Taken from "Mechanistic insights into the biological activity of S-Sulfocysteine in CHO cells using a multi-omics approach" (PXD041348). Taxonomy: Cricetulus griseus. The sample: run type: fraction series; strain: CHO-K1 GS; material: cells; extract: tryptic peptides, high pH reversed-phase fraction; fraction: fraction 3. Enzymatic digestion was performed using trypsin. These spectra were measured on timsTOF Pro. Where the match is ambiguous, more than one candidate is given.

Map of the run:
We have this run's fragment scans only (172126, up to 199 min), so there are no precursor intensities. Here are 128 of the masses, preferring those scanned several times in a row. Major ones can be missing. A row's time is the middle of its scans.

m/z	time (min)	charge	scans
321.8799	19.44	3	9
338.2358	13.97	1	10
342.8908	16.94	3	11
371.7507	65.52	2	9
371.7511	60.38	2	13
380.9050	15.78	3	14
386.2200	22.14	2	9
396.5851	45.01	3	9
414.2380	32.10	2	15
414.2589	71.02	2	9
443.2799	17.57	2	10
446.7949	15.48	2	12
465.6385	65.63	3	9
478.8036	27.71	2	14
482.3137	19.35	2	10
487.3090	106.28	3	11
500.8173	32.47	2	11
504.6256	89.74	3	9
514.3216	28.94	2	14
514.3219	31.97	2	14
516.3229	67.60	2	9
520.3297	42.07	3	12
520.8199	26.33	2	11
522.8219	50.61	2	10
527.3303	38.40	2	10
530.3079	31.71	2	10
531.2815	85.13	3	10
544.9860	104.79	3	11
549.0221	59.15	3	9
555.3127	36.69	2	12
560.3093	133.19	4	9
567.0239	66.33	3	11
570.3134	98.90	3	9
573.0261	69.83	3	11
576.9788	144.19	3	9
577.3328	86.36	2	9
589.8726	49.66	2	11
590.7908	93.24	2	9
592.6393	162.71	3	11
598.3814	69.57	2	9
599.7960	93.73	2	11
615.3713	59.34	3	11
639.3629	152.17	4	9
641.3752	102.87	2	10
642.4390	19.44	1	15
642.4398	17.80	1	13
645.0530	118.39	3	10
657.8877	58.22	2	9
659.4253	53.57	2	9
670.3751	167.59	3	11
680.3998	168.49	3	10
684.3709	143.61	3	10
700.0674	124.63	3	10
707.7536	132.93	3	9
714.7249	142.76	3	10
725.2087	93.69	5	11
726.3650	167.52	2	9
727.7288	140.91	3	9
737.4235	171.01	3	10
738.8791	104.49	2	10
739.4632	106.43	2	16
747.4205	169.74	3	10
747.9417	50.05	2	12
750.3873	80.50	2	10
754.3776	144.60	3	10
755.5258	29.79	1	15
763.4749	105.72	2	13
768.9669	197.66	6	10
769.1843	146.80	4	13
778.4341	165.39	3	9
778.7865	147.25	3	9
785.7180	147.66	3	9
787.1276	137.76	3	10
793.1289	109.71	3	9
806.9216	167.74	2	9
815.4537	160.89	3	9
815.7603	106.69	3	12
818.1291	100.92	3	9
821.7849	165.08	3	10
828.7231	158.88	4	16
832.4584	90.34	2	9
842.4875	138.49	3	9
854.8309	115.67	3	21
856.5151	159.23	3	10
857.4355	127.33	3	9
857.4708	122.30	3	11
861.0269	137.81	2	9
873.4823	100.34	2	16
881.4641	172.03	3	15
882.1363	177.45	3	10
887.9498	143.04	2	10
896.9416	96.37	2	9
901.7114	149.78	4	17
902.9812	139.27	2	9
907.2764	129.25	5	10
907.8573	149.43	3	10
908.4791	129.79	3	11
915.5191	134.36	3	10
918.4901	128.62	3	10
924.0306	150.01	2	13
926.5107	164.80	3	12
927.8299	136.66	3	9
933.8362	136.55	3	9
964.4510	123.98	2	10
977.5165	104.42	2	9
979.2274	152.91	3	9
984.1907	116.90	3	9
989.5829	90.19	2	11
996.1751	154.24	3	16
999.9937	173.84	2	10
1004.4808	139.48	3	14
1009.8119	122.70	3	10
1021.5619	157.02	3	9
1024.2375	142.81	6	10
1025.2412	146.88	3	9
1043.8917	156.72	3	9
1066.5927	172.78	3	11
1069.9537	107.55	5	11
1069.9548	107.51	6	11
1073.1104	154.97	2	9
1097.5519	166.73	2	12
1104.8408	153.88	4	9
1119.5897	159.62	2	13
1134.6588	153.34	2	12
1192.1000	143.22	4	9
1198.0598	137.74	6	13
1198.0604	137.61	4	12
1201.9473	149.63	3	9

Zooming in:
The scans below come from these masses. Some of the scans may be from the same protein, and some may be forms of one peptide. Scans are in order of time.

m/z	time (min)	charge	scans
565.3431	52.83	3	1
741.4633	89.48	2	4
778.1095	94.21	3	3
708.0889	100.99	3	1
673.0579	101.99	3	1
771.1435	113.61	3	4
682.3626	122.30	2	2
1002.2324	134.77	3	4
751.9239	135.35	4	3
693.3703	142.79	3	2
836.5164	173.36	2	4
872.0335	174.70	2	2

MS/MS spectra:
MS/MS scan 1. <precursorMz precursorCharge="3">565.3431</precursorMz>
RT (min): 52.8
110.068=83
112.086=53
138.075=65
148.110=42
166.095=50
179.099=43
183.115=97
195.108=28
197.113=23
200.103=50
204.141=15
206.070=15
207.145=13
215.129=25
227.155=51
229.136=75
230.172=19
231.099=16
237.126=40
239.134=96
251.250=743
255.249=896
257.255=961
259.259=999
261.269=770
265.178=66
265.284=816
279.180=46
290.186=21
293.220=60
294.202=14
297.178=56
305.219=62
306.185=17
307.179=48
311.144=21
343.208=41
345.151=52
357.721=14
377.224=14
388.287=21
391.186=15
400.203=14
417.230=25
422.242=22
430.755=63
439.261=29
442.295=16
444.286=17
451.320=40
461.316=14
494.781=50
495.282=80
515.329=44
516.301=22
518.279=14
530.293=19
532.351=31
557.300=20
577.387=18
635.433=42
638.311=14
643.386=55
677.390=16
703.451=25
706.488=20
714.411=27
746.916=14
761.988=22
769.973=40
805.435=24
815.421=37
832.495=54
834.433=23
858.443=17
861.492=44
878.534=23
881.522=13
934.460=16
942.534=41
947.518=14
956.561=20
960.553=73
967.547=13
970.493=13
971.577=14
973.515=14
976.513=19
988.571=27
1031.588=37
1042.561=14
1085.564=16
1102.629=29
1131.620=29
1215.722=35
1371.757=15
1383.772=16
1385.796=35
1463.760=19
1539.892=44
Fragment ions:
451.320 → y1 +K[TMTpro]
635.433 → y3 +AL
706.488 → y4 +A
461.316 → b1 +[TMTpro]-R
532.351 → b2 +A
430.755 → b5++ +QAE
494.781 → b6++ +Q
530.293 → b7++ +A
1215.722 → y9-H2O
515.329 → b2-NH3
643.386 → b3-NH3
714.411 → b4-NH3
357.721 → b4-NH3++
422.242 → b5-NH3++
1042.561 → b7-NH3
557.300 → b8-NH3++
112.086 → imm R-NH3
Candidate sequences:
* [TMTpro]-RAQAEQAALK[TMTpro] [0.90]

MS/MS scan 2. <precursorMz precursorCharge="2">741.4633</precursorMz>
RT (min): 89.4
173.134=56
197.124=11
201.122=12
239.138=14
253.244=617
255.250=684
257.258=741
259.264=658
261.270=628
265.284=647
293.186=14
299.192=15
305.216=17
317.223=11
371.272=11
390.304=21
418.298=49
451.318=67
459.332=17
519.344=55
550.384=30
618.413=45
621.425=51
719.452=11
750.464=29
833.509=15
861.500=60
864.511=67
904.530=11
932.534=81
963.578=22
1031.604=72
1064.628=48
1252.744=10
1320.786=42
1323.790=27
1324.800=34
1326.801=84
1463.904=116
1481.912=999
Fragment ions:
451.318 → y1 +K[TMTpro]
550.384 → y2 +V
621.425 → y3 +A
750.464 → y4 +E
864.511 → y5 +N
963.578 → y6 +V
1064.628 → y7 +T
418.298 → b1 +[TMTpro]-L
519.344 → b2 +T
618.413 → b3 +V
861.500 → b5 +NE
932.534 → b6 +A
1031.604 → b7 +V
390.304 → a1
833.509 → a5
1481.912 → precursor
305.216 → whole tag
Candidate sequences:
* [TMTpro]-LTVNEAVK[TMTpro] [0.90]

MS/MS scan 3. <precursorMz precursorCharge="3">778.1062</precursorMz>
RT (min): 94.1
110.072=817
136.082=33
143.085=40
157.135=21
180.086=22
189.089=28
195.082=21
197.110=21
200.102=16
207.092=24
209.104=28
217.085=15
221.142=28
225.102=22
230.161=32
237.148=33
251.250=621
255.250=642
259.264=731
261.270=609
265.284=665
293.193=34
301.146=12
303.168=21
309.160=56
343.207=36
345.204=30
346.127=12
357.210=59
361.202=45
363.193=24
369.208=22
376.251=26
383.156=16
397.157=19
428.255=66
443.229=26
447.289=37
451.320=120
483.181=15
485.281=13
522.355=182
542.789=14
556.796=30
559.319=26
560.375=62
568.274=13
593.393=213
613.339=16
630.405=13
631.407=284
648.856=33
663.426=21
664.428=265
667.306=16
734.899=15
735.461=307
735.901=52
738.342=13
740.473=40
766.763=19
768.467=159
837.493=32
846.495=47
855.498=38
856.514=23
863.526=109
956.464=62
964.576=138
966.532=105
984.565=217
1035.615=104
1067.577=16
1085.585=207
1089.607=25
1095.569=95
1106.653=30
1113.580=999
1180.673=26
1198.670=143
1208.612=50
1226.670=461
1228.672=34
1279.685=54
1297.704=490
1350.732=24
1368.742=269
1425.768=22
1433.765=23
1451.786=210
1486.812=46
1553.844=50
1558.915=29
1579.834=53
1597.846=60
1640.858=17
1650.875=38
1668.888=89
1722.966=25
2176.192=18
Fragment ions:
451.320 → y1 +K[TMTpro]
522.355 → y2 +A
593.393 → y3 +A
664.428 → y4 +A
735.461 → y5 +A
863.526 → y6 +Q
964.576 → y7 +T
1035.615 → y8 +A
1106.653 → y9 +A
376.251 → b1 +[TMTpro]-A
447.289 → b2 +A
560.375 → b3 +L
631.407 → b4 +A
768.467 → b5 +H
855.498 → b6 +S
428.255 → b6++
1113.580 → b8 +EE
1226.670 → b9 +I
1297.704 → b10 +A
1368.742 → b11 +A
1597.846 → b13 +TQ
1668.888 → b14 +A
846.495 → y6-NH3
1089.607 → y9-NH3
837.493 → b6-H2O
966.532 → b7-H2O
1095.569 → b8-H2O
1279.685 → b10-H2O
1350.732 → b11-H2O
1451.786 → b12-H2O
1579.834 → b13-H2O
1650.875 → b14-H2O
740.473 → a5
1085.585 → a8
1198.670 → a9
200.102 → internal-QA
209.104 → internal-AH
346.127 → internal-SEE
357.210 → internal-IAAT
483.181 → internal-HSEE
110.072 → imm H
Candidate sequences:
* [TMTpro]-AALAHSEEIAATQAAAAK[TMTpro] [0.99]

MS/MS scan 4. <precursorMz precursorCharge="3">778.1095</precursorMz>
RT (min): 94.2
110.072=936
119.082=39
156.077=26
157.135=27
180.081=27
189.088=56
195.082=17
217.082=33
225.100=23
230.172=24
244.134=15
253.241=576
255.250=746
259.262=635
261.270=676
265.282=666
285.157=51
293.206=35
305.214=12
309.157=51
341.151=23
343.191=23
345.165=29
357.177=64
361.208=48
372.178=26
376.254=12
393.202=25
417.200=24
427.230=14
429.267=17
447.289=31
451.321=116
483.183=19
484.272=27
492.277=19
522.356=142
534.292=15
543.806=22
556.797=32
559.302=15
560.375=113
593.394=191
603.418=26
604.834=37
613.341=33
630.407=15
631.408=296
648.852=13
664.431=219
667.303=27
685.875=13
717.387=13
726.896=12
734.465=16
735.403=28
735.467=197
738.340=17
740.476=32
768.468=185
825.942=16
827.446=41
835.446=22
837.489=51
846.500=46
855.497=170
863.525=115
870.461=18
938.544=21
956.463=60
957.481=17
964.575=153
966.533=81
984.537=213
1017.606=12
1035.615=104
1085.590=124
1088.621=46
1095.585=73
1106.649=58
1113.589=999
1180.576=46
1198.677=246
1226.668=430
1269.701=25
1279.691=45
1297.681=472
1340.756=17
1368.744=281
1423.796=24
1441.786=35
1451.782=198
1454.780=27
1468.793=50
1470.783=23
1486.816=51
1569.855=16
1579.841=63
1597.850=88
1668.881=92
Same precursor as scan 3 and at about the same time. Shared peaks include scan 3's y2, y3, y4, y5, y6, y7, y8 and y9.
Fragment ions:
451.321 → y1 +K[TMTpro]
522.356 → y2 +A
593.394 → y3 +A
664.431 → y4 +A
735.467 → y5 +A
863.525 → y6 +Q
964.575 → y7 +T
1035.615 → y8 +A
1106.649 → y9 +A
376.254 → b1 +[TMTpro]-A
447.289 → b2 +A
560.375 → b3 +L
631.408 → b4 +A
768.468 → b5 +H
855.497 → b6 +S
984.537 → b7 +E
1113.589 → b8 +E
1226.668 → b9 +I
1368.744 → b11 +AA
735.403 → b12++ +T
1597.850 → b13 +Q
1668.881 → b14 +A
870.461 → b15++ +A
846.500 → y6-NH3
1017.606 → y8-H2O
837.489 → b6-H2O
966.533 → b7-H2O
1095.585 → b8-H2O
604.834 → b9-H2O++
1279.691 → b10-H2O
1451.782 → b12-H2O
1579.841 → b13-H2O
825.942 → b14-H2O++
603.418 → a4
740.476 → a5
1085.590 → a8
1198.677 → a9
1340.756 → a11
1569.855 → a13
189.088 → internal-SE-CO
217.082 → internal-SE
225.100 → internal-HS
285.157 → internal-AAAA
372.178 → internal-EEI
483.183 → internal-HSEE
110.072 → imm H
305.214 → whole tag
Candidate sequences:
* [TMTpro]-AALAHSEEIAATQAAAAK[TMTpro] [0.99]

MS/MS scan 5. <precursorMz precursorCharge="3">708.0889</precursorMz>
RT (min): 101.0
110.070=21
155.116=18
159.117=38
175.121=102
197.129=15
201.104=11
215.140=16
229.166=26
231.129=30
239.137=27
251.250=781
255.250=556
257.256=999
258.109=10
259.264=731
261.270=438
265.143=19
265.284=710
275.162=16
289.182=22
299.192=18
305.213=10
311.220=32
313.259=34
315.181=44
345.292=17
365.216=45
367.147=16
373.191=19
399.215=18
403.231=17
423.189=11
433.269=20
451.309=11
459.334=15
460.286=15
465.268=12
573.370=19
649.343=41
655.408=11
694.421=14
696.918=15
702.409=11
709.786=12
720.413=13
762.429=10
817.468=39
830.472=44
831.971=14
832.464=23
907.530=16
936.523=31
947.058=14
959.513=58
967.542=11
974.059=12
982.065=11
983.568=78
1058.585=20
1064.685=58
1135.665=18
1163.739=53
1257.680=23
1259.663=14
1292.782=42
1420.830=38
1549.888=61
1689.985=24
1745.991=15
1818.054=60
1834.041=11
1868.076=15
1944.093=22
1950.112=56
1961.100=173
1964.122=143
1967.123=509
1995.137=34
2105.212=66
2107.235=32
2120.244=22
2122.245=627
Fragment ions:
175.121 → y1 +R
460.286 → y4 +TAL
573.370 → y5 +L
702.409 → y6 +E
830.472 → y7 +Q
959.513 → y8 +E
1058.585 → y9 +V
1257.680 → y11 +AQ
1689.985 → y12 +K[TMTpro]
433.269 → b1 +[TMTpro]-Q
1064.685 → b4 +K[TMTpro]AQ
1163.739 → b5 +V
1292.782 → b6 +E
1420.830 → b7 +Q
1549.888 → b8 +E
831.971 → b9++ +L
1745.991 → b10-H2O
1818.054 → b11-NH3
2122.245 → precursor
305.213 → whole tag
Candidate sequences:
* [TMTpro]-QK[TMTpro]AQVEQELTALR [0.90]
Another precursor seems to contribute: [TMTpro]-AASDIAMTELPPTHPIR, 3+, precursor 708.72. Ions: b4 649.343, y6 720.413, b5 762.429, y7 817.468

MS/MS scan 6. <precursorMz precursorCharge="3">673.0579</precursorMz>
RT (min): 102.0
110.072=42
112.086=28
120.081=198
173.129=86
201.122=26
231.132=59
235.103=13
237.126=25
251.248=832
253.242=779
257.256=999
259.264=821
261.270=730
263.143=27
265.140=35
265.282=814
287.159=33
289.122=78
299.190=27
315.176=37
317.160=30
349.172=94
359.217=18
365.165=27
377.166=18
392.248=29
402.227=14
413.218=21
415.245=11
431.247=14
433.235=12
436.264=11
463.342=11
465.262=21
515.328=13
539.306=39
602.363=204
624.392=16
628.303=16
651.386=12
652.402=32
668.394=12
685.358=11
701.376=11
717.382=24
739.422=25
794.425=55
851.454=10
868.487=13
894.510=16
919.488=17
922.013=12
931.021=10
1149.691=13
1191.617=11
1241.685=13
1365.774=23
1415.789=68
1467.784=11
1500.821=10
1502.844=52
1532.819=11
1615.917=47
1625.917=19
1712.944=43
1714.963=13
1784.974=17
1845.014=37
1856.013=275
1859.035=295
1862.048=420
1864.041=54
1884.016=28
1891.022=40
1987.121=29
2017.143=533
Fragment ions:
515.328 → y4
602.363 → y5 +S
717.382 → y6 +D
1149.691 → y7 +K[TMTpro]
1365.774 → y9 +SE
1625.917 → y11 +FL
392.248 → b1 +[TMTpro]-S
539.306 → b2 +F
652.402 → b3 +L
739.422 → b4 +S
868.487 → b5 +E
1415.789 → b7 +K[TMTpro]D
1502.844 → b8 +S
1615.917 → b9 +L
1714.963 → b10 +V
922.013 → b11++ +Q
624.392 → a3
2017.143 → precursor
112.086 → imm R-NH3
120.081 → imm F
Candidate sequences:
* [TMTpro]-SFLSEK[TMTpro]DSLVQR [0.90]

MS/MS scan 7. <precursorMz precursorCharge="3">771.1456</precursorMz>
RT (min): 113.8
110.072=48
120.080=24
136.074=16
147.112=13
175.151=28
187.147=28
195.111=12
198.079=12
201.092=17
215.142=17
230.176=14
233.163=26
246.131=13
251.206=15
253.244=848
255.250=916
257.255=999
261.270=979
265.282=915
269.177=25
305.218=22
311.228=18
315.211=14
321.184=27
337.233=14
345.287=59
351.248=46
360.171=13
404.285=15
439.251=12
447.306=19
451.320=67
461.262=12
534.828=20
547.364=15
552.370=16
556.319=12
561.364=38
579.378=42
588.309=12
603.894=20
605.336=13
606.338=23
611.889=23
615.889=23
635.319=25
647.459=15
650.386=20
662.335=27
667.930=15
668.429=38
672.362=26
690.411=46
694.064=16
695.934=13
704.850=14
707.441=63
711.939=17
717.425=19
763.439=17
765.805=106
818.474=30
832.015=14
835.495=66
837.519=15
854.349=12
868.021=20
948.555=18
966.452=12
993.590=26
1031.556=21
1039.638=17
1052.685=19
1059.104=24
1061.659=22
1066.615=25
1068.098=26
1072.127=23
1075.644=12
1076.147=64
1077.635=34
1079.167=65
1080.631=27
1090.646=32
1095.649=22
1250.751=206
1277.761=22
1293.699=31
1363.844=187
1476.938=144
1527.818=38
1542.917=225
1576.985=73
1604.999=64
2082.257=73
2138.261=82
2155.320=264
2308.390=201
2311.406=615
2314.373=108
Fragment ions:
451.320 → y1 +K[TMTpro]
579.378 → y2 +Q
707.441 → y3 +Q
835.495 → y4 +Q
1061.659 → y6 +LL
561.364 → b5++
1250.751 → b6 +E
1363.844 → b7 +L
1476.938 → b8 +L
1604.999 → b9 +Q
690.411 → y3-NH3
818.474 → y4-NH3
1576.985 → a9
2311.406 → precursor
Candidate sequences:
* [TMTpro]-LK[TMTpro]AEAELLQQQK[TMTpro] [0.90]

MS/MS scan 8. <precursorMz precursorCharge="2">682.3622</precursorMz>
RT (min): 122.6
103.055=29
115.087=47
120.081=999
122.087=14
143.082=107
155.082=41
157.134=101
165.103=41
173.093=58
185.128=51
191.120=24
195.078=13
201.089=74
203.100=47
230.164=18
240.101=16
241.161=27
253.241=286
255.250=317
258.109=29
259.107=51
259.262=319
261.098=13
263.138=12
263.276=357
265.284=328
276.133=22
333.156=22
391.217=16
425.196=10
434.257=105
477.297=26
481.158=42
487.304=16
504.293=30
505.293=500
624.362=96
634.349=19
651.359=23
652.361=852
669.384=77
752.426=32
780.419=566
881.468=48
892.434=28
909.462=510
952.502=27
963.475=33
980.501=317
Fragment ions: nothing assigned
Candidate sequences: unassigned

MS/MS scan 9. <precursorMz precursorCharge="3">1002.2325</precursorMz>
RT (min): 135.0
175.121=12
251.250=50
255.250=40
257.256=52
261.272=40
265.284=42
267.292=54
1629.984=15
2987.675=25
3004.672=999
Fragment ions:
175.121 → y1 +R
1629.984 → b9
3004.672 → precursor
Candidate sequences:
* [TMTpro]-QK[TMTpro]VPAQQLQEAGILSMEELQR [0.60]

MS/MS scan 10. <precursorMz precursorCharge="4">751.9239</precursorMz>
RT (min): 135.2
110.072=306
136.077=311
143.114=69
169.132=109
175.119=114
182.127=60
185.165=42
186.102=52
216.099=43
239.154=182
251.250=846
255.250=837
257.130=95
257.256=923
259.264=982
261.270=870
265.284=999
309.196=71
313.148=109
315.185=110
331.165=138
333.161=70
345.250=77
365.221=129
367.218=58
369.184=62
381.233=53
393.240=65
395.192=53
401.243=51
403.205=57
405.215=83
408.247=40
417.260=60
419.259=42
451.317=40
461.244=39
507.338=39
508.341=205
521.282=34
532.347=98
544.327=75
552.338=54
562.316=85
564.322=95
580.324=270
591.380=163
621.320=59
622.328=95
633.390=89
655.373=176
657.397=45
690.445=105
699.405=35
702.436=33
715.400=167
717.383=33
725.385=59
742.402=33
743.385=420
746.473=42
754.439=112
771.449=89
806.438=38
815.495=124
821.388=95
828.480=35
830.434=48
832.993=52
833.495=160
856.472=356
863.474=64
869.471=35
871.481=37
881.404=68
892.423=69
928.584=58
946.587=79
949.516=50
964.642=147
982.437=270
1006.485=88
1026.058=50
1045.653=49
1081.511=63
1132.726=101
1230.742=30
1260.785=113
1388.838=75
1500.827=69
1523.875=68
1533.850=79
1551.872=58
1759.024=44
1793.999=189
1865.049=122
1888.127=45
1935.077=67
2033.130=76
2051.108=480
Fragment ions:
175.119 → y1 +R
403.205 → y6++
892.423 → y7 +S
964.642 → b3 +[TMTpro]-QK[TMTpro]V
1132.726 → b5 +PA
1260.785 → b6 +Q
1388.838 → b7 +Q
815.495 → b9++ +LQ
1759.024 → b10 +E
743.385 → y13-H2O++
Candidate sequences:
* [TMTpro]-QK[TMTpro]VPAQQLQEAGILSMEELQR [0.90]
Another precursor seems to contribute: [TMTpro]-NITLSLVANPSHLEAADPVVM[Oxidation]GK[TMTpro], 4+, precursor 750.92. Ions: y1 451.317, y2 508.341, b3 633.390, y3 655.373, b4 746.473, y4 754.439, b5 833.495, b6 946.587, b7 1045.653, b12 1551.872, b14 1793.999, b17 2051.108

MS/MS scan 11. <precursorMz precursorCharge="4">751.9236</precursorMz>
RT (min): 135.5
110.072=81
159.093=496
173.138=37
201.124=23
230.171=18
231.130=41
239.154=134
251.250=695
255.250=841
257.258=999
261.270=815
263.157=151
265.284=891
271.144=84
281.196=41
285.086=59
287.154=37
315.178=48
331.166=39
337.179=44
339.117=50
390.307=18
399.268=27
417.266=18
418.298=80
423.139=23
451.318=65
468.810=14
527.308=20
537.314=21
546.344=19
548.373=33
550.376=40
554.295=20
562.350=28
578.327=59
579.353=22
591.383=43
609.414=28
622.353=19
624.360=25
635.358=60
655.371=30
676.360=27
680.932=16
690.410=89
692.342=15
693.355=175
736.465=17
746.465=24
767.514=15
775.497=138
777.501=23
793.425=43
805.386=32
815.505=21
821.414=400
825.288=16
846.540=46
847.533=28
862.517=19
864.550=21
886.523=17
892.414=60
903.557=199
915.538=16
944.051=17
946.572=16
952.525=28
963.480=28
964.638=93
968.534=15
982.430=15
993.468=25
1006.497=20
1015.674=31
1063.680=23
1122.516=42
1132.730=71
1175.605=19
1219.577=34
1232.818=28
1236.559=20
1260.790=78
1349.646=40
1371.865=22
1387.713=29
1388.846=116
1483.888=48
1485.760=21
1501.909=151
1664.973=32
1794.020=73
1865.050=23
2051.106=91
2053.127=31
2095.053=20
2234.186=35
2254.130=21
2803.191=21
The same precursor as scan 10 and at about the same time. The peaks in common include that scan's b3, b5, b6, b7, b9++ and y7.
Fragment ions:
805.386 → y6
892.414 → y7 +S
1175.605 → y10 +GIL
964.638 → b3 +[TMTpro]-QK[TMTpro]V
1132.730 → b5 +PA
1260.790 → b6 +Q
1388.846 → b7 +Q
815.505 → b9++ +LQ
915.538 → b11++ +EA
944.051 → b12++ +G
963.480 → y17-H2O++
Candidate sequences:
* [TMTpro]-QK[TMTpro]VPAQQLQEAGILSMEELQR [0.90]

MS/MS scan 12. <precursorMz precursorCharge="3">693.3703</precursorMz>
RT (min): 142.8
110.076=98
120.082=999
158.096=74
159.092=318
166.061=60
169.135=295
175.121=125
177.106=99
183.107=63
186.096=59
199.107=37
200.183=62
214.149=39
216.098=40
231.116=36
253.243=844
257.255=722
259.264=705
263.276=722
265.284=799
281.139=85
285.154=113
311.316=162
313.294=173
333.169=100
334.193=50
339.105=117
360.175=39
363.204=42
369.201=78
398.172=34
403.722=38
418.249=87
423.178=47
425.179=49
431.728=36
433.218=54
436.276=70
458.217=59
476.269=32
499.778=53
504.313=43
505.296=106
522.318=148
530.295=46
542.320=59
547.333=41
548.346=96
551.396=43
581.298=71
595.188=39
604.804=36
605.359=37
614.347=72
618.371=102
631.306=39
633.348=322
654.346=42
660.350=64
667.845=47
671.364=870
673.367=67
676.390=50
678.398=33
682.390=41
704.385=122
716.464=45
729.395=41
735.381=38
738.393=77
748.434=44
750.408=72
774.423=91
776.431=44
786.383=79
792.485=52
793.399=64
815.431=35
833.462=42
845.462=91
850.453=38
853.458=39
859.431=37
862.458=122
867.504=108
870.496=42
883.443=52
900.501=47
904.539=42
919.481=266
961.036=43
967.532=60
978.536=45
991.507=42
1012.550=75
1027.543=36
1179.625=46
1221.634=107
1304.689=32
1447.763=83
Fragment ions:
175.121 → y1 +R
671.364 → y5
786.383 → y6 +D
1012.550 → y8 +LL
505.296 → b2 +[TMTpro]-EA
633.348 → b3 +Q
704.385 → b4 +A
862.458 → b6 +AS
919.481 → b7 +G
1179.625 → b9 +FL
458.217 → y3-NH3
654.346 → y5-NH3
605.359 → a3
676.390 → a4
216.098 → internal-ASG
120.082 → imm F
159.092 → imm W
Candidate sequences:
* [TMTpro]-EAQAASGFLLDPVWNR [0.99]

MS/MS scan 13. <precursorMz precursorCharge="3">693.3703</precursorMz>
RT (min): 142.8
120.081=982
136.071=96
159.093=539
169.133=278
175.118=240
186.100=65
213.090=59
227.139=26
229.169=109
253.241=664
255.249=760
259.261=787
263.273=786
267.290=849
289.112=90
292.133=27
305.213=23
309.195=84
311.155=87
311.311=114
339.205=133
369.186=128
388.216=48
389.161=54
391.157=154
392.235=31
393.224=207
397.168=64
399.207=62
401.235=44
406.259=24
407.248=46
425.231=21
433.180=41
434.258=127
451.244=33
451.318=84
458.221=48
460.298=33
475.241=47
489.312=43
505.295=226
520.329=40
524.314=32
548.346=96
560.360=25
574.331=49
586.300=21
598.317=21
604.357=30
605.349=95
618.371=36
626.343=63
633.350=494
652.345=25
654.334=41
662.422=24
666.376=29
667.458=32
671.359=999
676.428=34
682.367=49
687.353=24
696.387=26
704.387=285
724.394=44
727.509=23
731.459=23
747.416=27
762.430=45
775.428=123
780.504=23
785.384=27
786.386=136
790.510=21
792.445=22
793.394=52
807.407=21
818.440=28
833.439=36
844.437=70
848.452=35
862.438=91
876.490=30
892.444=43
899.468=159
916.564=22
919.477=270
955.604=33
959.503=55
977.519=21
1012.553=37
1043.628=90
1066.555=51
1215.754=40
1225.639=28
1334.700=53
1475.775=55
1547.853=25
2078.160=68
Same precursor as scan 12 and at about the same time. Recurring here: that scan's b2, b3, b4, b7, y1, y5, y6 and y8.
Fragment ions:
175.118 → y1 +R
475.241 → y3 +WN
671.359 → y5 +PV
786.386 → y6 +D
899.468 → y7 +L
1012.553 → y8 +L
652.345 → y11++ +SGF
434.258 → b1 +[TMTpro]-E
505.295 → b2 +A
633.350 → b3 +Q
704.387 → b4 +A
775.428 → b5 +A
919.477 → b7 +SG
1066.555 → b8 +F
654.334 → y5-NH3
687.353 → b4-NH3
844.437 → b6-H2O
406.259 → a1
605.349 → a3
120.081 → imm F
159.093 → imm W
305.213 → whole tag
Candidate sequences:
* [TMTpro]-EAQAASGFLLDPVWNR [0.99]

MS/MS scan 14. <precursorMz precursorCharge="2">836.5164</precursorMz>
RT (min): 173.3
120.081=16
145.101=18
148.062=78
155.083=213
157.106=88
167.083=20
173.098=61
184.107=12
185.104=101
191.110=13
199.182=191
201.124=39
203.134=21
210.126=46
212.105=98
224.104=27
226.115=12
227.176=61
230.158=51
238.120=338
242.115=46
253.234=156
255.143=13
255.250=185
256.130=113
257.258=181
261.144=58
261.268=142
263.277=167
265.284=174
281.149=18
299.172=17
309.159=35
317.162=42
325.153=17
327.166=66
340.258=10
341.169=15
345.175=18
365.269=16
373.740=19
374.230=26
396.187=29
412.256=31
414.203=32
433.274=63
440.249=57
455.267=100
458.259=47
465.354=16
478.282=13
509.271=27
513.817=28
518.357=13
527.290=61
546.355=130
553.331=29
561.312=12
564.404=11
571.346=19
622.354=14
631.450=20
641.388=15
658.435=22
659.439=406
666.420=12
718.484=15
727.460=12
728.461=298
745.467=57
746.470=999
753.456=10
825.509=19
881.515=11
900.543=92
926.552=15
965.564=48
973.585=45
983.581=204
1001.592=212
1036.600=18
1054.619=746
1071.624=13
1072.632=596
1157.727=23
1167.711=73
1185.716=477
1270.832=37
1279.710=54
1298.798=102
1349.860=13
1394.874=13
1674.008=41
Fragment ions:
148.062 → y1 +E
261.144 → y2 +L
374.230 → y3 +L
926.552 → y9
433.274 → b1 +[TMTpro]-Q
546.355 → b2 +L
659.439 → b3 +L
746.470 → b4 +S
900.543 → b6 +PG
1001.592 → b7 +T
1072.632 → b8 +A
1185.716 → b9 +L
1298.798 → b10 +I
728.461 → b4-H2O
825.509 → b5-H2O
983.581 → b7-H2O
1054.619 → b8-H2O
1167.711 → b9-H2O
518.357 → a2
631.450 → a3
1157.727 → a9
155.083 → internal-PG
199.182 → internal-LL-CO
201.124 → internal-LS
224.104 → internal-SPG-H2O
227.176 → internal-LL
238.120 → internal-PGT-H2O
242.115 → internal-SPG
256.130 → internal-PGT
327.166 → internal-PGTA
340.258 → internal-LIL
440.249 → internal-PGTAL
553.331 → internal-PGTALI
Candidate sequences:
* [TMTpro]-QLLSPGTALILLE [0.99]

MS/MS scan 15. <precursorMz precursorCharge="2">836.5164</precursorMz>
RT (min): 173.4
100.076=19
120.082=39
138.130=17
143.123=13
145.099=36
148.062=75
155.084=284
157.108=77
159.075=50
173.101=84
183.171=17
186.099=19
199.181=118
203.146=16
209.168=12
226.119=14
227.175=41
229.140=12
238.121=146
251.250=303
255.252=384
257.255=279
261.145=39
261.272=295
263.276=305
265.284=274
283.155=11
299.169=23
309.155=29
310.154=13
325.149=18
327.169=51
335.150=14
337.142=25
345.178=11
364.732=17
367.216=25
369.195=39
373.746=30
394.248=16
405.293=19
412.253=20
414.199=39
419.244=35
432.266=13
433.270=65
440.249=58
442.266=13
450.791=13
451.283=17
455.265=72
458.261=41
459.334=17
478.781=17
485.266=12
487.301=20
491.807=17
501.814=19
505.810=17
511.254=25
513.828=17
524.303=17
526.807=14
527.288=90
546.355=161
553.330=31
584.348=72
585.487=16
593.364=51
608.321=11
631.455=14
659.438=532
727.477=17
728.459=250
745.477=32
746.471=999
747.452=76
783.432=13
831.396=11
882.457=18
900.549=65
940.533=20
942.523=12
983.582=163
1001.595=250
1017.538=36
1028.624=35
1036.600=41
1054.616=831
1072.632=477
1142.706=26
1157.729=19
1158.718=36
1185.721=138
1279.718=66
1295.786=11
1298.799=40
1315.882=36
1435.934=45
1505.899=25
Same precursor as scan 14 and at about the same time. Recurring here: scan 14's b4, b6, b7, b8, b9, b10, y1 and y2.
Fragment ions:
148.062 → y1 +E
261.145 → y2 +L
433.270 → b1 +[TMTpro]-Q
546.355 → b2 +L
659.438 → b3 +L
746.471 → b4 +S
900.549 → b6 +PG
1001.595 → b7 +T
1072.632 → b8 +A
1185.721 → b9 +L
1298.799 → b10 +I
728.459 → b4-H2O
983.582 → b7-H2O
1054.616 → b8-H2O
631.455 → a3
1157.729 → a9
159.075 → internal-GT
199.181 → internal-LL-CO
227.175 → internal-LL
327.169 → internal-PGTA
440.249 → internal-PGTAL
553.330 → internal-PGTALI
Candidate sequences:
* [TMTpro]-QLLSPGTALILLE [0.99]

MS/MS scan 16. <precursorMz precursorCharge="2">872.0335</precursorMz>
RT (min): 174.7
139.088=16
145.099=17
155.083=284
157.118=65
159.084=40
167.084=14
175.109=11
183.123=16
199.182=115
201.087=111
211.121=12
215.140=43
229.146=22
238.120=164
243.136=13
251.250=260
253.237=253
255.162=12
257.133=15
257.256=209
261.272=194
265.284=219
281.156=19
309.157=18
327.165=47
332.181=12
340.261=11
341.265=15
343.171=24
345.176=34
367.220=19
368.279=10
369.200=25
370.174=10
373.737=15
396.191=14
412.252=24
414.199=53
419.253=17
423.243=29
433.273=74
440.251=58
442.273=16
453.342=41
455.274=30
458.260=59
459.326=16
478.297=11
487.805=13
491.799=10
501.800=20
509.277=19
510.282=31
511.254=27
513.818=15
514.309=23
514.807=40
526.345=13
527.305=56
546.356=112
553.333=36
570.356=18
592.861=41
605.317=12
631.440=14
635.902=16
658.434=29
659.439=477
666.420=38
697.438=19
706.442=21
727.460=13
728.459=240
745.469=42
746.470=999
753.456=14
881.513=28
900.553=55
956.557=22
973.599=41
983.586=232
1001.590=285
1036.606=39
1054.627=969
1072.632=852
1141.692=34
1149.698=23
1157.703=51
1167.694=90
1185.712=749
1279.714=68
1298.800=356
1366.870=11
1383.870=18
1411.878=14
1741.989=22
Compared with scan 14, the neutral mass is about 71.03 Da heavier. Shared peaks include that scan's b2, b3, b4, b6, b7, b8, b9 and b10. Shifted by that mass: that scan's y2 to 332.181 (y3 here).
Fragment ions:
332.181 → y3 +LEA
433.273 → b1 +[TMTpro]-Q
546.356 → b2 +L
659.439 → b3 +L
746.470 → b4 +S
900.553 → b6 +PG
1001.590 → b7 +T
1072.632 → b8 +A
1185.712 → b9 +L
1298.800 → b10 +I
1411.878 → b11 +L
201.087 → y2-H2O
728.459 → b4-H2O
983.586 → b7-H2O
1054.627 → b8-H2O
1167.694 → b9-H2O
631.440 → a3
973.599 → a7
155.083 → internal-PG
327.165 → internal-PGTA
340.261 → internal-LIL
440.251 → internal-PGTAL
453.342 → internal-LILL
553.333 → internal-PGTALI
Candidate sequences:
* [TMTpro]-QLLSPGTALILLEA [0.99]

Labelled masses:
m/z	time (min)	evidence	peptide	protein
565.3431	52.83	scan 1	[TMTpro]-RAQAEQAALK[TMTpro]	Plectin (A0A8C2MMS6)
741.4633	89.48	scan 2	[TMTpro]-LTVNEAVK[TMTpro]	Plectin (A0A8C2MMS6)
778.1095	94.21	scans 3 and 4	[TMTpro]-AALAHSEEIAATQAAAAK[TMTpro]	Plectin (A0A8C2MMS6)
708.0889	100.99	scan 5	[TMTpro]-QK[TMTpro]AQVEQELTALR	Plectin (A0A8C2MMS6)
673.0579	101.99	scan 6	[TMTpro]-SFLSEK[TMTpro]DSLVQR	Plectin (A0A8C2MMS6)
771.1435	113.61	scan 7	[TMTpro]-LK[TMTpro]AEAELLQQQK[TMTpro]	Plectin (A0A8C2MMS6)
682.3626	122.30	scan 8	unassigned	-
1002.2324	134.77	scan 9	[TMTpro]-QK[TMTpro]VPAQQLQEAGILSMEELQR (uncertain)	Plectin (A0A8C2MMS6), if the peptide is right
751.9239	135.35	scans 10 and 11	[TMTpro]-QK[TMTpro]VPAQQLQEAGILSMEELQR	Plectin (A0A8C2MMS6)
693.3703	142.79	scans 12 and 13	[TMTpro]-EAQAASGFLLDPVWNR	Plectin (A0A8C2MMS6)
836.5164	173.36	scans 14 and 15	[TMTpro]-QLLSPGTALILLE	Plectin (A0A8C2MMS6)
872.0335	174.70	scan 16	[TMTpro]-QLLSPGTALILLEA	Plectin (A0A8C2MMS6)

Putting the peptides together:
- Scans 1, 2, 3, 4, 5, 6, 7, 10, 11, 12, 13, 14, 15 and 16: 10 peptides of Plectin (LOC113834516, A0A8C2MMS6). These scans cover residues 2146-2155, 2177-2189, 2322-2333, 2491-2502, 2604-2621, 2648-2668, 2716-2743 and 2745-2752 of its 4544 residues. Scan 9 may belong here too.